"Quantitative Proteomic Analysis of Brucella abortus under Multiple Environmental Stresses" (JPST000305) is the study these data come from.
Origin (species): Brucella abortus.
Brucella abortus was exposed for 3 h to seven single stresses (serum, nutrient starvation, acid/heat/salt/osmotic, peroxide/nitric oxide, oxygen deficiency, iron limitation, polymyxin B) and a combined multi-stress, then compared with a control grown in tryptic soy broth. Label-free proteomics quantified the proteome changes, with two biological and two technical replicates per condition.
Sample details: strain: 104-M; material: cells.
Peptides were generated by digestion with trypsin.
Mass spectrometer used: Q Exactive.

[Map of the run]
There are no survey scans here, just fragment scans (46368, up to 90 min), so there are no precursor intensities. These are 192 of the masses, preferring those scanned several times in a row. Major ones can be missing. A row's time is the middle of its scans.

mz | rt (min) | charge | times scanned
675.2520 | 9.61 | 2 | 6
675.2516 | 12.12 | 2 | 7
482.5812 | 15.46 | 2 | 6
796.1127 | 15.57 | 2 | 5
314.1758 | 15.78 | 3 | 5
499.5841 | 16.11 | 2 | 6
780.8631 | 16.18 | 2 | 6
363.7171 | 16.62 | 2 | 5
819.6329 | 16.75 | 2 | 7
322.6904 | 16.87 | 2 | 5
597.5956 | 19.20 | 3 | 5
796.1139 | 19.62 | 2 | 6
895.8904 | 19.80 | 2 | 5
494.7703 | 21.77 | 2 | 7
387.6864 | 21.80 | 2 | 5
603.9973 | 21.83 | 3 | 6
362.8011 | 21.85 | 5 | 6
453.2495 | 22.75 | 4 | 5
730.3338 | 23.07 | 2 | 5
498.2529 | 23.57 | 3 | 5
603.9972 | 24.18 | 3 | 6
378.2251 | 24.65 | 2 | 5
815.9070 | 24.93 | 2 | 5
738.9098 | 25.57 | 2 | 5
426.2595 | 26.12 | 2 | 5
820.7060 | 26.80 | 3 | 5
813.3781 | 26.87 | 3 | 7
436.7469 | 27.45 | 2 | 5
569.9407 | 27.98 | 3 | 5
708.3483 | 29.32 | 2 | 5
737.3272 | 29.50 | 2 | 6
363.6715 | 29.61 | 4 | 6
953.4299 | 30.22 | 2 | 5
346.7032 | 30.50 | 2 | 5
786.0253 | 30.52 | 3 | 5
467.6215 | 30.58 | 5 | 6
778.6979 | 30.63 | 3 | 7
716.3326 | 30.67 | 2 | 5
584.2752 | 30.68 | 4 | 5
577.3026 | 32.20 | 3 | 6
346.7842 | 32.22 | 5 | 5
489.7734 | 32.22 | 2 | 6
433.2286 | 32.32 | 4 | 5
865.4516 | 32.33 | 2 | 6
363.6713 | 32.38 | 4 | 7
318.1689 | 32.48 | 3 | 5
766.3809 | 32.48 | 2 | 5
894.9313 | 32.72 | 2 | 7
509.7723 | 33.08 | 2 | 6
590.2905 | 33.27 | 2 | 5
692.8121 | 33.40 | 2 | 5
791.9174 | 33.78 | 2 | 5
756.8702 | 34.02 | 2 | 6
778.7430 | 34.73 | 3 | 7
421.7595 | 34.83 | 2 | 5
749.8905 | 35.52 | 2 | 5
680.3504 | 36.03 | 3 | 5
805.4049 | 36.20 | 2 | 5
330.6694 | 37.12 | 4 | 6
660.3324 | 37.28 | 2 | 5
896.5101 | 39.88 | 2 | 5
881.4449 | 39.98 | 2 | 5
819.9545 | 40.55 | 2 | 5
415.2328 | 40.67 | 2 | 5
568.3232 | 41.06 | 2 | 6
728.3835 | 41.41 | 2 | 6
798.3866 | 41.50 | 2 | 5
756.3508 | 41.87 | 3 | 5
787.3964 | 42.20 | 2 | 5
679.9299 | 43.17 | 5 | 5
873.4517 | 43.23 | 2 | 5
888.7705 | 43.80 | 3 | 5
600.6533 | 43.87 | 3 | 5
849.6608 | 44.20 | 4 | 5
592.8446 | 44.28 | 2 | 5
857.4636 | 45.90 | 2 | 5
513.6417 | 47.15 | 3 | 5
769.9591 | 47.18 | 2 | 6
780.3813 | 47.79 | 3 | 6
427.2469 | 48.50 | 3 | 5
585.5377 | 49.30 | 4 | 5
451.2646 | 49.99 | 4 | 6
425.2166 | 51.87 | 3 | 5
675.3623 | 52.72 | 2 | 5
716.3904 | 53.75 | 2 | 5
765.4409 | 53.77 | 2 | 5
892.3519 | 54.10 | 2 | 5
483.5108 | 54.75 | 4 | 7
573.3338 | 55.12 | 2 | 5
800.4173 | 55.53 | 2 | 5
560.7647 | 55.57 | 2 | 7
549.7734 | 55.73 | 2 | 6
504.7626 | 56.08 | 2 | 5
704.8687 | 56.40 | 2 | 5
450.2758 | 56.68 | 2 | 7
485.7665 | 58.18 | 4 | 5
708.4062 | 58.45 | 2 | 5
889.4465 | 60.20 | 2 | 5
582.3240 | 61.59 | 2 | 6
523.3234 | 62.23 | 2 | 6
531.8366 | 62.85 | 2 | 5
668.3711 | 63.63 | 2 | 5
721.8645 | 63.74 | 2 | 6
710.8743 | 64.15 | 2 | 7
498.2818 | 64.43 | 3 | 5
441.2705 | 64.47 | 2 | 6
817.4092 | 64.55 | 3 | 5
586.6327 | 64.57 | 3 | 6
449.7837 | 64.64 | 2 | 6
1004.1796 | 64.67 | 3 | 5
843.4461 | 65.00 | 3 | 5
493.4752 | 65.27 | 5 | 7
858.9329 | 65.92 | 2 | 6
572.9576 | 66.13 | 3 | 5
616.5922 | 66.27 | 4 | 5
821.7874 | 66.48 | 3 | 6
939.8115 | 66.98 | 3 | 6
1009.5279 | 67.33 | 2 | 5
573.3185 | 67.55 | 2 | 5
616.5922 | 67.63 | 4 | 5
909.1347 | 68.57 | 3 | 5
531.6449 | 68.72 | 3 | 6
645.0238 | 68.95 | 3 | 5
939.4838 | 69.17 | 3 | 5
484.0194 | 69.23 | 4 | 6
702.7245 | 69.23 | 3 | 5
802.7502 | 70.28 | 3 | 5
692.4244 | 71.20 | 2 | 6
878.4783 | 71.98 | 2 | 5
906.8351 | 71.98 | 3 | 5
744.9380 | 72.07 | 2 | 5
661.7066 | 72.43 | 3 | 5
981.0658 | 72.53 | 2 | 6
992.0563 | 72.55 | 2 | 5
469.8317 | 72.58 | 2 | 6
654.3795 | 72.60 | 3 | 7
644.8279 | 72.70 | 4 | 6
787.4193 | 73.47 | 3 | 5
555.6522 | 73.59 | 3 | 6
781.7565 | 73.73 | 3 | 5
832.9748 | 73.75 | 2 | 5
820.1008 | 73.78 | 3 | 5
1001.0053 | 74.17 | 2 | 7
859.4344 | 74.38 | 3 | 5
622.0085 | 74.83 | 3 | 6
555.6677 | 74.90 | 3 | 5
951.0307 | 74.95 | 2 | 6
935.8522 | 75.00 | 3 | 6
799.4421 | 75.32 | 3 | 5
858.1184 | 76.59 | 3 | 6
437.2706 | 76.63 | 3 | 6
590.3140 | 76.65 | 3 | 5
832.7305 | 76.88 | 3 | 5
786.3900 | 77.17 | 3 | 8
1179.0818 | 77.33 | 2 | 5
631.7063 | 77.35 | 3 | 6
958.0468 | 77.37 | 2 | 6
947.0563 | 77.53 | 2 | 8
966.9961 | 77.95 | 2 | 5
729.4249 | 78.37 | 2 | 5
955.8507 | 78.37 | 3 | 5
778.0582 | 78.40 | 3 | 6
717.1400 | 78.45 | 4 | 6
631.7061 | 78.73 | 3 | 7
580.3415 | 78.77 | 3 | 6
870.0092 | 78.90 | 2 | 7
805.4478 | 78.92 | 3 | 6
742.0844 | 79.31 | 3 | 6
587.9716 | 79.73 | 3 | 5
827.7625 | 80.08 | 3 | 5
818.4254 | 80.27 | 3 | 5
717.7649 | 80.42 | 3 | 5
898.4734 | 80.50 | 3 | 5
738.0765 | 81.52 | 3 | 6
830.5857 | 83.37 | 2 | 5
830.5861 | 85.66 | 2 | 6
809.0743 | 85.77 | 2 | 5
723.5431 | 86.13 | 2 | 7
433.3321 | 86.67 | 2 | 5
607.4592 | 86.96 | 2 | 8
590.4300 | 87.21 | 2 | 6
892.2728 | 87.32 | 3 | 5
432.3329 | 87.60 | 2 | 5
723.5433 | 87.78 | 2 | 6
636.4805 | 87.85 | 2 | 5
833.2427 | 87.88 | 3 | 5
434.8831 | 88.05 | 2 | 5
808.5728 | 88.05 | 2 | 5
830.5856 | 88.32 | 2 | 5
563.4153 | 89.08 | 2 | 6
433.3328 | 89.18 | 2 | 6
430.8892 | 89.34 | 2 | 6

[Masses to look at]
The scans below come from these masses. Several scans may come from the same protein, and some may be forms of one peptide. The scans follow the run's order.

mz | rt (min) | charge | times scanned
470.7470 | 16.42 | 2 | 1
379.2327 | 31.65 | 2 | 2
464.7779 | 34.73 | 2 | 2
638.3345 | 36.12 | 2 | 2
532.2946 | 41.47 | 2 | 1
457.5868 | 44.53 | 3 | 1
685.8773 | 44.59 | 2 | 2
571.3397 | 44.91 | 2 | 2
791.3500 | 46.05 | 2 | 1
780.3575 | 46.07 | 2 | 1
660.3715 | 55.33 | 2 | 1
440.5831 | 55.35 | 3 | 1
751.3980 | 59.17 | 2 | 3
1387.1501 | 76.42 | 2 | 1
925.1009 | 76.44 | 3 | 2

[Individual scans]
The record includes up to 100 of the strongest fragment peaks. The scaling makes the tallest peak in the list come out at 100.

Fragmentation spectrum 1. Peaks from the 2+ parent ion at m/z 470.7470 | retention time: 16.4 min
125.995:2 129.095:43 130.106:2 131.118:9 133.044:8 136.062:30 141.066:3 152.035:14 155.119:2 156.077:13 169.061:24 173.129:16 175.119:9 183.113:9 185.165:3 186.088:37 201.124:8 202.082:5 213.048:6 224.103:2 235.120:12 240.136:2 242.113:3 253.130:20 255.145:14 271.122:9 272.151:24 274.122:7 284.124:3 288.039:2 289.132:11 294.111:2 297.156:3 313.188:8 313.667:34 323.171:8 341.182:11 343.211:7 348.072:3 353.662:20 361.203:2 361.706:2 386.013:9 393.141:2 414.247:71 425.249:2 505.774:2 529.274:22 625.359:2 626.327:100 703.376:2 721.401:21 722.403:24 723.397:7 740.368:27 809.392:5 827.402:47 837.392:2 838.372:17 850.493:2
ID: ISNPDAAPR (99%)
Labelled peaks: 175.119: y1, 343.211: y3, 414.247: y4, 529.274: y5, 626.327: y6, 313.667: y6++, 740.368: y7, 827.402: y8, 201.124: b2, 255.145: y2-NH3, 809.392: y8-H2O, 183.113: b2-H2O, 297.156: b3-H2O, 173.129: a2, 202.082: internal SN, 240.136: internal AAP, 284.124: internal PDA

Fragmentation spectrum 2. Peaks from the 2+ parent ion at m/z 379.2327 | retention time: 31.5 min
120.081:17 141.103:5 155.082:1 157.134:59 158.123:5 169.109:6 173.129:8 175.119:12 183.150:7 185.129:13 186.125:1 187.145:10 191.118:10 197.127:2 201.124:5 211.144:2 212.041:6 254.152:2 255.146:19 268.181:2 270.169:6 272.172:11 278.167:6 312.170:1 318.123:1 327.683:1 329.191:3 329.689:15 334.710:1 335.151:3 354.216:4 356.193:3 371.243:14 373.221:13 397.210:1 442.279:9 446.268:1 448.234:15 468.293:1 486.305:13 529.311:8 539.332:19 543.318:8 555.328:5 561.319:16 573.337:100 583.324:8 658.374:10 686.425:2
ID: ALSLTPR (99%)
Labelled peaks: 175.119: y1, 272.172: y2, 373.221: y3, 486.305: y4, 573.337: y5, 686.425: y6, 185.129: b2, 255.146: y2-NH3, 356.193: y3-NH3, 468.293: y4-H2O, 555.328: y5-H2O, 278.167: y5-H2O++, 334.710: y6-H2O++, 254.152: b3-H2O, 157.134: a2, 173.129: internal LS-CO, 201.124: internal LS
Likely interfering peptide: AFPAPVR, 2+, precursor 379.22. Ions: 371.243: y3, 442.279: y4, 539.332: y5, 583.324: b6

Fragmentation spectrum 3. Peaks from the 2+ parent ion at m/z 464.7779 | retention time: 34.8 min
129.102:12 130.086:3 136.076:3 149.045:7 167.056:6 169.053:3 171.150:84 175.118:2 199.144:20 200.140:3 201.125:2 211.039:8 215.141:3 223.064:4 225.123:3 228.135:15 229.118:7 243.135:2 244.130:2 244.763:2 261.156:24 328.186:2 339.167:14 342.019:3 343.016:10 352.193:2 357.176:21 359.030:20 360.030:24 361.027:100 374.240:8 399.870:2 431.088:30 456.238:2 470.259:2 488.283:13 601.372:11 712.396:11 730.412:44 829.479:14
ID: VVEININK (99%)
Labelled peaks: 261.156: y2, 374.240: y3, 488.283: y4, 601.372: y5, 730.412: y6, 829.479: y7, 199.144: b2, 328.186: b3, 129.102: y1-H2O, 130.086: y1-NH3, 244.130: y2-NH3, 712.396: y6-H2O, 171.150: a2, 200.140: internal IN-CO, 201.125: internal VE-CO, 215.141: internal EI-CO, 225.123: internal EI-H2O, 228.135: internal IN, 229.118: internal VE, 243.135: internal EI, 339.167: internal EIN-H2O, 357.176: internal EIN, 470.259: internal EINI

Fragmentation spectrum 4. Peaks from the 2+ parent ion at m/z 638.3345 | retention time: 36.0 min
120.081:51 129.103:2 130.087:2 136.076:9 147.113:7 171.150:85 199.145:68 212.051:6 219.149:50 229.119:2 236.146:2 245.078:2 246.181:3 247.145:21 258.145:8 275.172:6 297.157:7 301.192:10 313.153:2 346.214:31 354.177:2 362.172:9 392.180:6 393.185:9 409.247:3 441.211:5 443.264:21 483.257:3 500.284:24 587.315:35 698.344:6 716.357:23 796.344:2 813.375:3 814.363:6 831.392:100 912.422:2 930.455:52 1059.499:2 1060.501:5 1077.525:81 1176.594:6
ID: VVFVDESGPAQK (99%)
Labelled peaks: 147.113: y1, 275.172: y2, 443.264: y4, 500.284: y5, 587.315: y6, 716.357: y7, 831.392: y8, 1077.525: y10, 1176.594: y11, 199.145: b2, 346.214: b3, 930.455: b9, 129.103: y1-H2O, 130.087: y1-NH3, 258.145: y2-NH3, 483.257: y5-NH3, 698.344: y7-H2O, 813.375: y8-H2O, 814.363: y8-NH3, 1060.501: y10-NH3, 171.150: a2, 219.149: internal VF-CO, 245.078: internal DE, 247.145: internal VF, 297.157: internal PAQ, 313.153: internal SGPA, 354.177: internal GPAQ, 362.172: internal FVD, 120.081: Imm-F

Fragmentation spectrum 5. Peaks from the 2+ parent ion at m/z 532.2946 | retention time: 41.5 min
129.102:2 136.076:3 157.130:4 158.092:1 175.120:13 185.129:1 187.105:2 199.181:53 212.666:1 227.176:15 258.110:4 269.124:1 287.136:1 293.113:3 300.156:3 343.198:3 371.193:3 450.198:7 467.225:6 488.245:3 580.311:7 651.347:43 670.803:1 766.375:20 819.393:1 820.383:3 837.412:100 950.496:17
ID: IIADAIYER (99%)
Labelled peaks: 175.120: y1, 467.225: y3, 580.311: y4, 651.347: y5, 766.375: y6, 837.412: y7, 950.496: y8, 227.176: b2, 158.092: y1-NH3, 287.136: y2-NH3, 450.198: y3-NH3, 820.383: y7-NH3, 199.181: a2, 185.129: internal IA, 258.110: internal ADA, 293.113: internal YE, 300.156: internal IAD, 371.193: internal IADA, 136.076: Imm-Y

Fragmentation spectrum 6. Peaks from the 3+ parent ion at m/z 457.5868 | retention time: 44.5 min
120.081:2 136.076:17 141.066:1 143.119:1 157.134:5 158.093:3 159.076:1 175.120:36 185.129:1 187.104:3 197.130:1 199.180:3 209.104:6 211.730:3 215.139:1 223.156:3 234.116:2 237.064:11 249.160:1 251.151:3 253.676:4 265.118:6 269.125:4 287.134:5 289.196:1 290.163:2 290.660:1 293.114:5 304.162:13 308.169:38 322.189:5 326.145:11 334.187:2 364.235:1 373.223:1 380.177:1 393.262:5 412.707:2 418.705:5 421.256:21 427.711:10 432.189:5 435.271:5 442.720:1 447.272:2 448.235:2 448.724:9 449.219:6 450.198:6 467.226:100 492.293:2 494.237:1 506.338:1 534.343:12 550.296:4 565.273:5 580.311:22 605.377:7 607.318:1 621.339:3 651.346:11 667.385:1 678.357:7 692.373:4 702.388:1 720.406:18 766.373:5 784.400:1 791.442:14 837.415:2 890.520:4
Compared with scan 5, the neutral mass is about 307.16 Da heavier. Recurring here: scan 5's y1, y3, y4, y5, y6 and y7. Moved by the same mass: that scan's b2 to 534.343 (b5 here).
ID: VAHIIADAIYER (99%)
Labelled peaks: 175.120: y1, 304.162: y2, 467.226: y3, 234.116: y3++, 580.311: y4, 290.660: y4++, 651.346: y5, 766.373: y6, 837.415: y7, 308.169: b3, 421.256: b4, 534.343: b5, 605.377: b6, 720.406: b7, 791.442: b8, 158.093: y1-NH3, 287.134: y2-NH3, 449.219: y3-H2O, 450.198: y3-NH3, 290.163: b3-H2O, 702.388: b7-H2O, 143.119: a2, 393.262: a4, 157.134: internal IA-CO, 185.129: internal IA, 209.104: internal AH, 223.156: internal HI-CO, 251.151: internal HI, 265.118: internal YE-CO, 293.114: internal YE, 322.189: internal AHI, 364.235: internal HII, 435.271: internal AHII, 136.076: Imm-Y

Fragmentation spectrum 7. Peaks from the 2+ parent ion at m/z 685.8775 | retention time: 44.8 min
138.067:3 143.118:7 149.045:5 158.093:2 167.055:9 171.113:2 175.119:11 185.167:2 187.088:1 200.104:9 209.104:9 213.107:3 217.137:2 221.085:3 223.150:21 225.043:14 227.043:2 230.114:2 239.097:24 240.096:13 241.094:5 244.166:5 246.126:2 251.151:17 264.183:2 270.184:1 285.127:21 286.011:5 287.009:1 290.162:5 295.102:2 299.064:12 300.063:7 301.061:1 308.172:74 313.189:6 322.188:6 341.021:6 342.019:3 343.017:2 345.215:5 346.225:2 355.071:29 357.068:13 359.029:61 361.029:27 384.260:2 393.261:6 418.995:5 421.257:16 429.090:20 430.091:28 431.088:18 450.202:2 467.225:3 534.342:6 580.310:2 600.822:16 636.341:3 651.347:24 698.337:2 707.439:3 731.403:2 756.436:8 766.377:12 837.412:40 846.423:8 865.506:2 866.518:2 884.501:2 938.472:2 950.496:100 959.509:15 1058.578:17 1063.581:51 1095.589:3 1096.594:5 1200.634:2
Same neutral mass as scan 6, at another charge and at about the same time. The peaks in common include that scan's b4, b5, y1, y3, y4, y5, y6 and y7.
ID: VAHIIADAIYER (99%)
Labelled peaks: 175.119: y1, 467.225: y3, 580.310: y4, 651.347: y5, 766.377: y6, 837.412: y7, 950.496: y8, 1063.581: y9, 1200.634: y10, 600.822: y10++, 636.341: y11++, 171.113: b2, 308.172: b3, 421.257: b4, 534.342: b5, 158.093: y1-NH3, 450.202: y3-NH3, 290.162: b3-H2O, 143.118: a2, 393.261: a4, 209.104: internal AH, 251.151: internal HI, 322.188: internal AHI

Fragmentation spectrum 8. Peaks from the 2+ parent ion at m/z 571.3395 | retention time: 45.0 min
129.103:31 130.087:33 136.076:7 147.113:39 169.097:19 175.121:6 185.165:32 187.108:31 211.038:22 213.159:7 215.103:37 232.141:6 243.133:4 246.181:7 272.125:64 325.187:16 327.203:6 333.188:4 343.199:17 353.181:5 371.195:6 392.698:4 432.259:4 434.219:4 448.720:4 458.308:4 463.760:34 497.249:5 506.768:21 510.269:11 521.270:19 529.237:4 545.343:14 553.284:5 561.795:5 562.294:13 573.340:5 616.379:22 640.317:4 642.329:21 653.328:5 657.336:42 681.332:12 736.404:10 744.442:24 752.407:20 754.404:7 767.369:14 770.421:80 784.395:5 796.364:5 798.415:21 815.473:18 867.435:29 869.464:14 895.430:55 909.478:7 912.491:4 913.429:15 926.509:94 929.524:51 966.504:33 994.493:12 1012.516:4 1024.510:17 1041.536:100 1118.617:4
ID: VINAQALVTGR (99%)
Labelled peaks: 175.121: y1, 232.141: y2, 333.188: y3, 432.259: y4, 545.343: y5, 616.379: y6, 744.442: y7, 815.473: y8, 929.524: y9, 213.159: b2, 327.203: b3, 912.491: y9-NH3, 185.165: a2

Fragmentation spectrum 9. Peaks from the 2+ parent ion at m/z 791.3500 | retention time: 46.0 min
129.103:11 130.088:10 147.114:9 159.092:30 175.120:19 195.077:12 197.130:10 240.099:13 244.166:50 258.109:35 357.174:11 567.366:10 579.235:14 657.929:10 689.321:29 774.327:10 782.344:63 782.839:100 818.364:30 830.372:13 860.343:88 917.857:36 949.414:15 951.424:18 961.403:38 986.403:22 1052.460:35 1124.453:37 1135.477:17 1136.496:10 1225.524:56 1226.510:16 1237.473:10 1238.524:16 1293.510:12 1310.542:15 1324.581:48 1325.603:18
ID: QEVTYMSFEGGSPK with a sodium ion in place of a proton (+21.982 Da); the site is not settled (90%)
Labelled peaks: 147.114: y1, 244.166: y2, 830.372: y8, 961.403: y9, 1124.453: y10, 1225.524: y11, 1324.581: y12, 258.109: b2, 357.174: b3, 129.103: y1-H2O, 130.088: y1-NH3, 579.235: y6-NH3, 240.099: b2-H2O, 782.344: prec-H2O++, 782.839: prec-NH3++

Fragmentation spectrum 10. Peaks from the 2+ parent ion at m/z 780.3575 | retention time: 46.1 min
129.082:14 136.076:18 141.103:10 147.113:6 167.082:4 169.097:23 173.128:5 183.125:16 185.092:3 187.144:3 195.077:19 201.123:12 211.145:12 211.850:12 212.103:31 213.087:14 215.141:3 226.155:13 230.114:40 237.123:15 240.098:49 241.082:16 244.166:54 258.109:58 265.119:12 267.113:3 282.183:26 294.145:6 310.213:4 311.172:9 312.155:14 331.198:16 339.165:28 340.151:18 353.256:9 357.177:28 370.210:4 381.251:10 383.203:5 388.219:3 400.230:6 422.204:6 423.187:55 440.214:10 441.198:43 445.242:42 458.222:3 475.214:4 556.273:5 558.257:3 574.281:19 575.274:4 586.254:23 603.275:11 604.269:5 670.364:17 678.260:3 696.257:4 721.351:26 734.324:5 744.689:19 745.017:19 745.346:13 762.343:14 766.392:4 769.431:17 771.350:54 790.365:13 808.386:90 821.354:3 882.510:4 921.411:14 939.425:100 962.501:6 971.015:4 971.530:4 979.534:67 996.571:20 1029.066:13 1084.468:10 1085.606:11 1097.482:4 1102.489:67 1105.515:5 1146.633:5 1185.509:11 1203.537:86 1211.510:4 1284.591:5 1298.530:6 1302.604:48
Compared with scan 9, the neutral mass is about 21.99 Da lighter. Recurring here: scan 9's b2, b3, y1 and y2. Shifted by that mass: scan 9's y8 to 808.386, y9 to 939.425, y10 to 1102.489, y11 to 1203.537, y12 to 1302.604.
ID: QEVTYMSFEGGSPK (99%)
Labelled peaks: 147.113: y1, 244.166: y2, 331.198: y3, 388.219: y4, 445.242: y5, 574.281: y6, 721.351: y7, 808.386: y8, 939.425: y9, 1102.489: y10, 1203.537: y11, 1302.604: y12, 258.109: b2, 357.177: b3, 458.222: b4, 226.155: y2-H2O, 370.210: y4-H2O, 556.273: y6-H2O, 921.411: y9-H2O, 1284.591: y12-H2O, 240.098: b2-H2O, 241.082: b2-NH3, 339.165: b3-H2O, 340.151: b3-NH3, 440.214: b4-H2O, 441.198: b4-NH3, 603.275: b5-H2O, 734.324: b6-H2O, 821.354: b7-H2O, 1211.510: b11-H2O, 1298.530: b12-H2O, 230.114: a2, 771.350: prec-H2O++, 167.082: internal SP-H2O, 173.128: internal VT-CO, 185.092: internal SP, 201.123: internal VT, 237.123: internal TY-CO, 265.119: internal TY, 136.076: Imm-Y
Likely interfering peptide: APIVPSRPAEQPVNIVGNVPQR, 3+, precursor 780.11. Ions: 169.097: b2, 282.183: b3, 381.251: b4, 400.230: y3, 670.364: y6, 769.431: y7, 1146.633: b11

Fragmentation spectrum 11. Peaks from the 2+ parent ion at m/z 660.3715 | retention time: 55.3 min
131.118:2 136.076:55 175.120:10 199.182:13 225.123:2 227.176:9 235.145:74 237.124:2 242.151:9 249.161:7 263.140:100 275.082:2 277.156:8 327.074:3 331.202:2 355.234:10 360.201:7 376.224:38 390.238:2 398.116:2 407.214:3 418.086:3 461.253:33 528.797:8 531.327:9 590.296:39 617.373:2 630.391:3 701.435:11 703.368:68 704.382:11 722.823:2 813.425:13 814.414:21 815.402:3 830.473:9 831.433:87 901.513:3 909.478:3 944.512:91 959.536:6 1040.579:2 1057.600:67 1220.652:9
ID: VYLLQLETGQR (99%)
Labelled peaks: 175.120: y1, 360.201: y3, 461.253: y4, 590.296: y5, 703.368: y6, 831.433: y7, 944.512: y8, 1057.600: y9, 1220.652: y10, 263.140: b2, 376.224: b3, 617.373: b5, 813.425: y7-H2O, 814.414: y7-NH3, 407.214: y7-H2O++, 1040.579: y9-NH3, 235.145: a2, 199.182: internal LL-CO, 227.176: internal LL, 242.151: internal LQ, 249.161: internal YL-CO, 277.156: internal YL, 355.234: internal LLQ, 390.238: internal YLL, 136.076: Imm-Y

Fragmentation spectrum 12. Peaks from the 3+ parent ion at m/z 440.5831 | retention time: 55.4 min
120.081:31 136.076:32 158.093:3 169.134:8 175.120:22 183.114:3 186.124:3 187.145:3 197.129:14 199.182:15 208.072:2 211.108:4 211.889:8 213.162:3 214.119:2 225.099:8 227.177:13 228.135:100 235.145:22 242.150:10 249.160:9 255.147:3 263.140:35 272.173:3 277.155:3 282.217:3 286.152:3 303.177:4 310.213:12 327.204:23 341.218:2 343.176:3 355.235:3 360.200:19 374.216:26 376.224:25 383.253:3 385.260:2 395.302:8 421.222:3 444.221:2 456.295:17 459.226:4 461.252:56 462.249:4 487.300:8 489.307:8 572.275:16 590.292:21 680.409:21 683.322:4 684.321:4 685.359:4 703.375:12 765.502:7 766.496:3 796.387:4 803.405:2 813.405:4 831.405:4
The same neutral mass as scan 11, in a different charge state and at about the same time. The peaks in common include scan 11's b2, b3, y1, y3, y4, y5 and y6.
ID: VYLLQLETGQR (99%)
Labelled peaks: 175.120: y1, 303.177: y2, 360.200: y3, 461.252: y4, 590.292: y5, 703.375: y6, 263.140: b2, 376.224: b3, 489.307: b4, 158.093: y1-NH3, 286.152: y2-NH3, 343.176: y3-NH3, 444.221: y4-NH3, 572.275: y5-H2O, 685.359: y6-H2O, 235.145: a2, 199.182: internal LL-CO, 227.177: internal LL, 242.150: internal LQ, 249.160: internal YL-CO, 277.155: internal YL, 355.235: internal LLQ, 136.076: Imm-Y

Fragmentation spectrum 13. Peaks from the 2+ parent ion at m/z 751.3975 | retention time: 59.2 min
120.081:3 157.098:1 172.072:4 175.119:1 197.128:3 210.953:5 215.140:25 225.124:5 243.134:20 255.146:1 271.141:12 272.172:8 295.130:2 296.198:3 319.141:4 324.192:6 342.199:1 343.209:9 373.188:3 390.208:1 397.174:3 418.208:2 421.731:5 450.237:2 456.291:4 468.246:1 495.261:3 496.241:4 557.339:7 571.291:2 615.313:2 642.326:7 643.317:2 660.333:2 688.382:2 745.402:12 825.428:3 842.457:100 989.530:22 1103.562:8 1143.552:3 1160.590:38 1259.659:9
ID: ELVGNFPGMTIAPR (99%)
Labelled peaks: 175.119: y1, 272.172: y2, 343.209: y3, 456.291: y4, 557.339: y5, 688.382: y6, 745.402: y7, 842.457: y8, 421.731: y8++, 989.530: y9, 495.261: y9++, 1103.562: y10, 1160.590: y11, 1259.659: y12, 243.134: b2, 342.199: b3, 660.333: b6, 255.146: y2-NH3, 825.428: y8-NH3, 1143.552: y11-NH3, 225.124: b2-H2O, 324.192: b3-H2O, 496.241: b5-NH3, 642.326: b6-H2O, 643.317: b6-NH3, 215.140: a2, 157.098: internal VG, 172.072: internal GN, 271.141: internal VGN, 319.141: internal GNF, 418.208: internal VGNF, 571.291: internal PGMTIA, 120.081: Imm-F

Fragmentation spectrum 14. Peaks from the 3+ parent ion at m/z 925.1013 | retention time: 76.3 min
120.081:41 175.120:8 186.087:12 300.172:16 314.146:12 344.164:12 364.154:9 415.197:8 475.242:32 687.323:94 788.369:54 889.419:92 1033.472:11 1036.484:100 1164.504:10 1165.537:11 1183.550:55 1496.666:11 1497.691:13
ID: LWDTFGGQQMIGQQFFTTPDNWR (99%)
Labelled peaks: 175.120: y1, 475.242: y3, 687.323: y5, 344.164: y5++, 788.369: y6, 889.419: y7, 1036.484: y8, 1183.550: y9, 1496.666: y12, 300.172: b2, 415.197: b3, 1033.472: b9, 1164.504: b10, 1165.537: y9-H2O, 186.087: internal GQ, 314.146: internal GQQ, 120.081: Imm-F

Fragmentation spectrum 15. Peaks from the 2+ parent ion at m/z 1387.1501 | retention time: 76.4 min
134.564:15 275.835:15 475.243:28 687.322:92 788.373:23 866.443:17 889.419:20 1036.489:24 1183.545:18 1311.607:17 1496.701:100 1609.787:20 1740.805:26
Same neutral mass as scan 14, in a different charge state and at about the same time. The peaks in common include that scan's y3, y5, y6, y7, y8 and y9.
ID: LWDTFGGQQMIGQQFFTTPDNWR (90%)
Labelled peaks: 475.243: y3, 687.322: y5, 788.373: y6, 889.419: y7, 1036.489: y8, 1183.545: y9, 1311.607: y10, 1496.701: y12, 1609.787: y13, 1740.805: y14

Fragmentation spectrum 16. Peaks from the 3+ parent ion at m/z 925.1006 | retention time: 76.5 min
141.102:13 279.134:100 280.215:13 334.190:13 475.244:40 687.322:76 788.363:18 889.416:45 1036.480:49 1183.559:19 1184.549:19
Same precursor as scan 14 and at about the same time. The peaks in common include that scan's y3, y5, y6, y7, y8 and y9.
ID: LWDTFGGQQMIGQQFFTTPDNWR (90%)
Labelled peaks: 475.244: y3, 687.322: y5, 788.363: y6, 889.416: y7, 1036.480: y8, 1183.559: y9

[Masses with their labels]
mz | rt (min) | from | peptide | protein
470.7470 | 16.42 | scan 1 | ISNPDAAPR | tolB
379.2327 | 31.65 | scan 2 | ALSLTPR | tolB
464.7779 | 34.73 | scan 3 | VVEININK | tolB
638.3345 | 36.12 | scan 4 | VVFVDESGPAQK | tolB
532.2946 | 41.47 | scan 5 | IIADAIYER | tolB
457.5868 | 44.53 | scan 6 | VAHIIADAIYER | tolB
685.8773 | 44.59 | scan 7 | VAHIIADAIYER | tolB
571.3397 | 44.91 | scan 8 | VINAQALVTGR | tolB
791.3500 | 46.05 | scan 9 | QEVTYMSFEGGSPK plus a sodium ion in place of a proton (+21.982 Da), site not determined | tolB
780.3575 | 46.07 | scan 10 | QEVTYMSFEGGSPK | tolB
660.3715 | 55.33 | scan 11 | VYLLQLETGQR | tolB
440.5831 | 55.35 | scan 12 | VYLLQLETGQR | tolB
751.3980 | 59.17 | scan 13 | ELVGNFPGMTIAPR | tolB
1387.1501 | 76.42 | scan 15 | LWDTFGGQQMIGQQFFTTPDNWR | tolB
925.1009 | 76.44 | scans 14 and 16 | LWDTFGGQQMIGQQFFTTPDNWR | tolB

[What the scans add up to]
- Scans 1, 2, 3, 4, 5, 6, 7, 8, 9, 10, 11, 12, 13, 14, 15 and 16: 11 peptides of Tol-Pal system protein TolB (tolB, Q57BI3). These scans cover residues 34-41, 90-98, 104-114, 129-151, 153-164, 176-187, 210-216 and 222-260 of its 443 residues.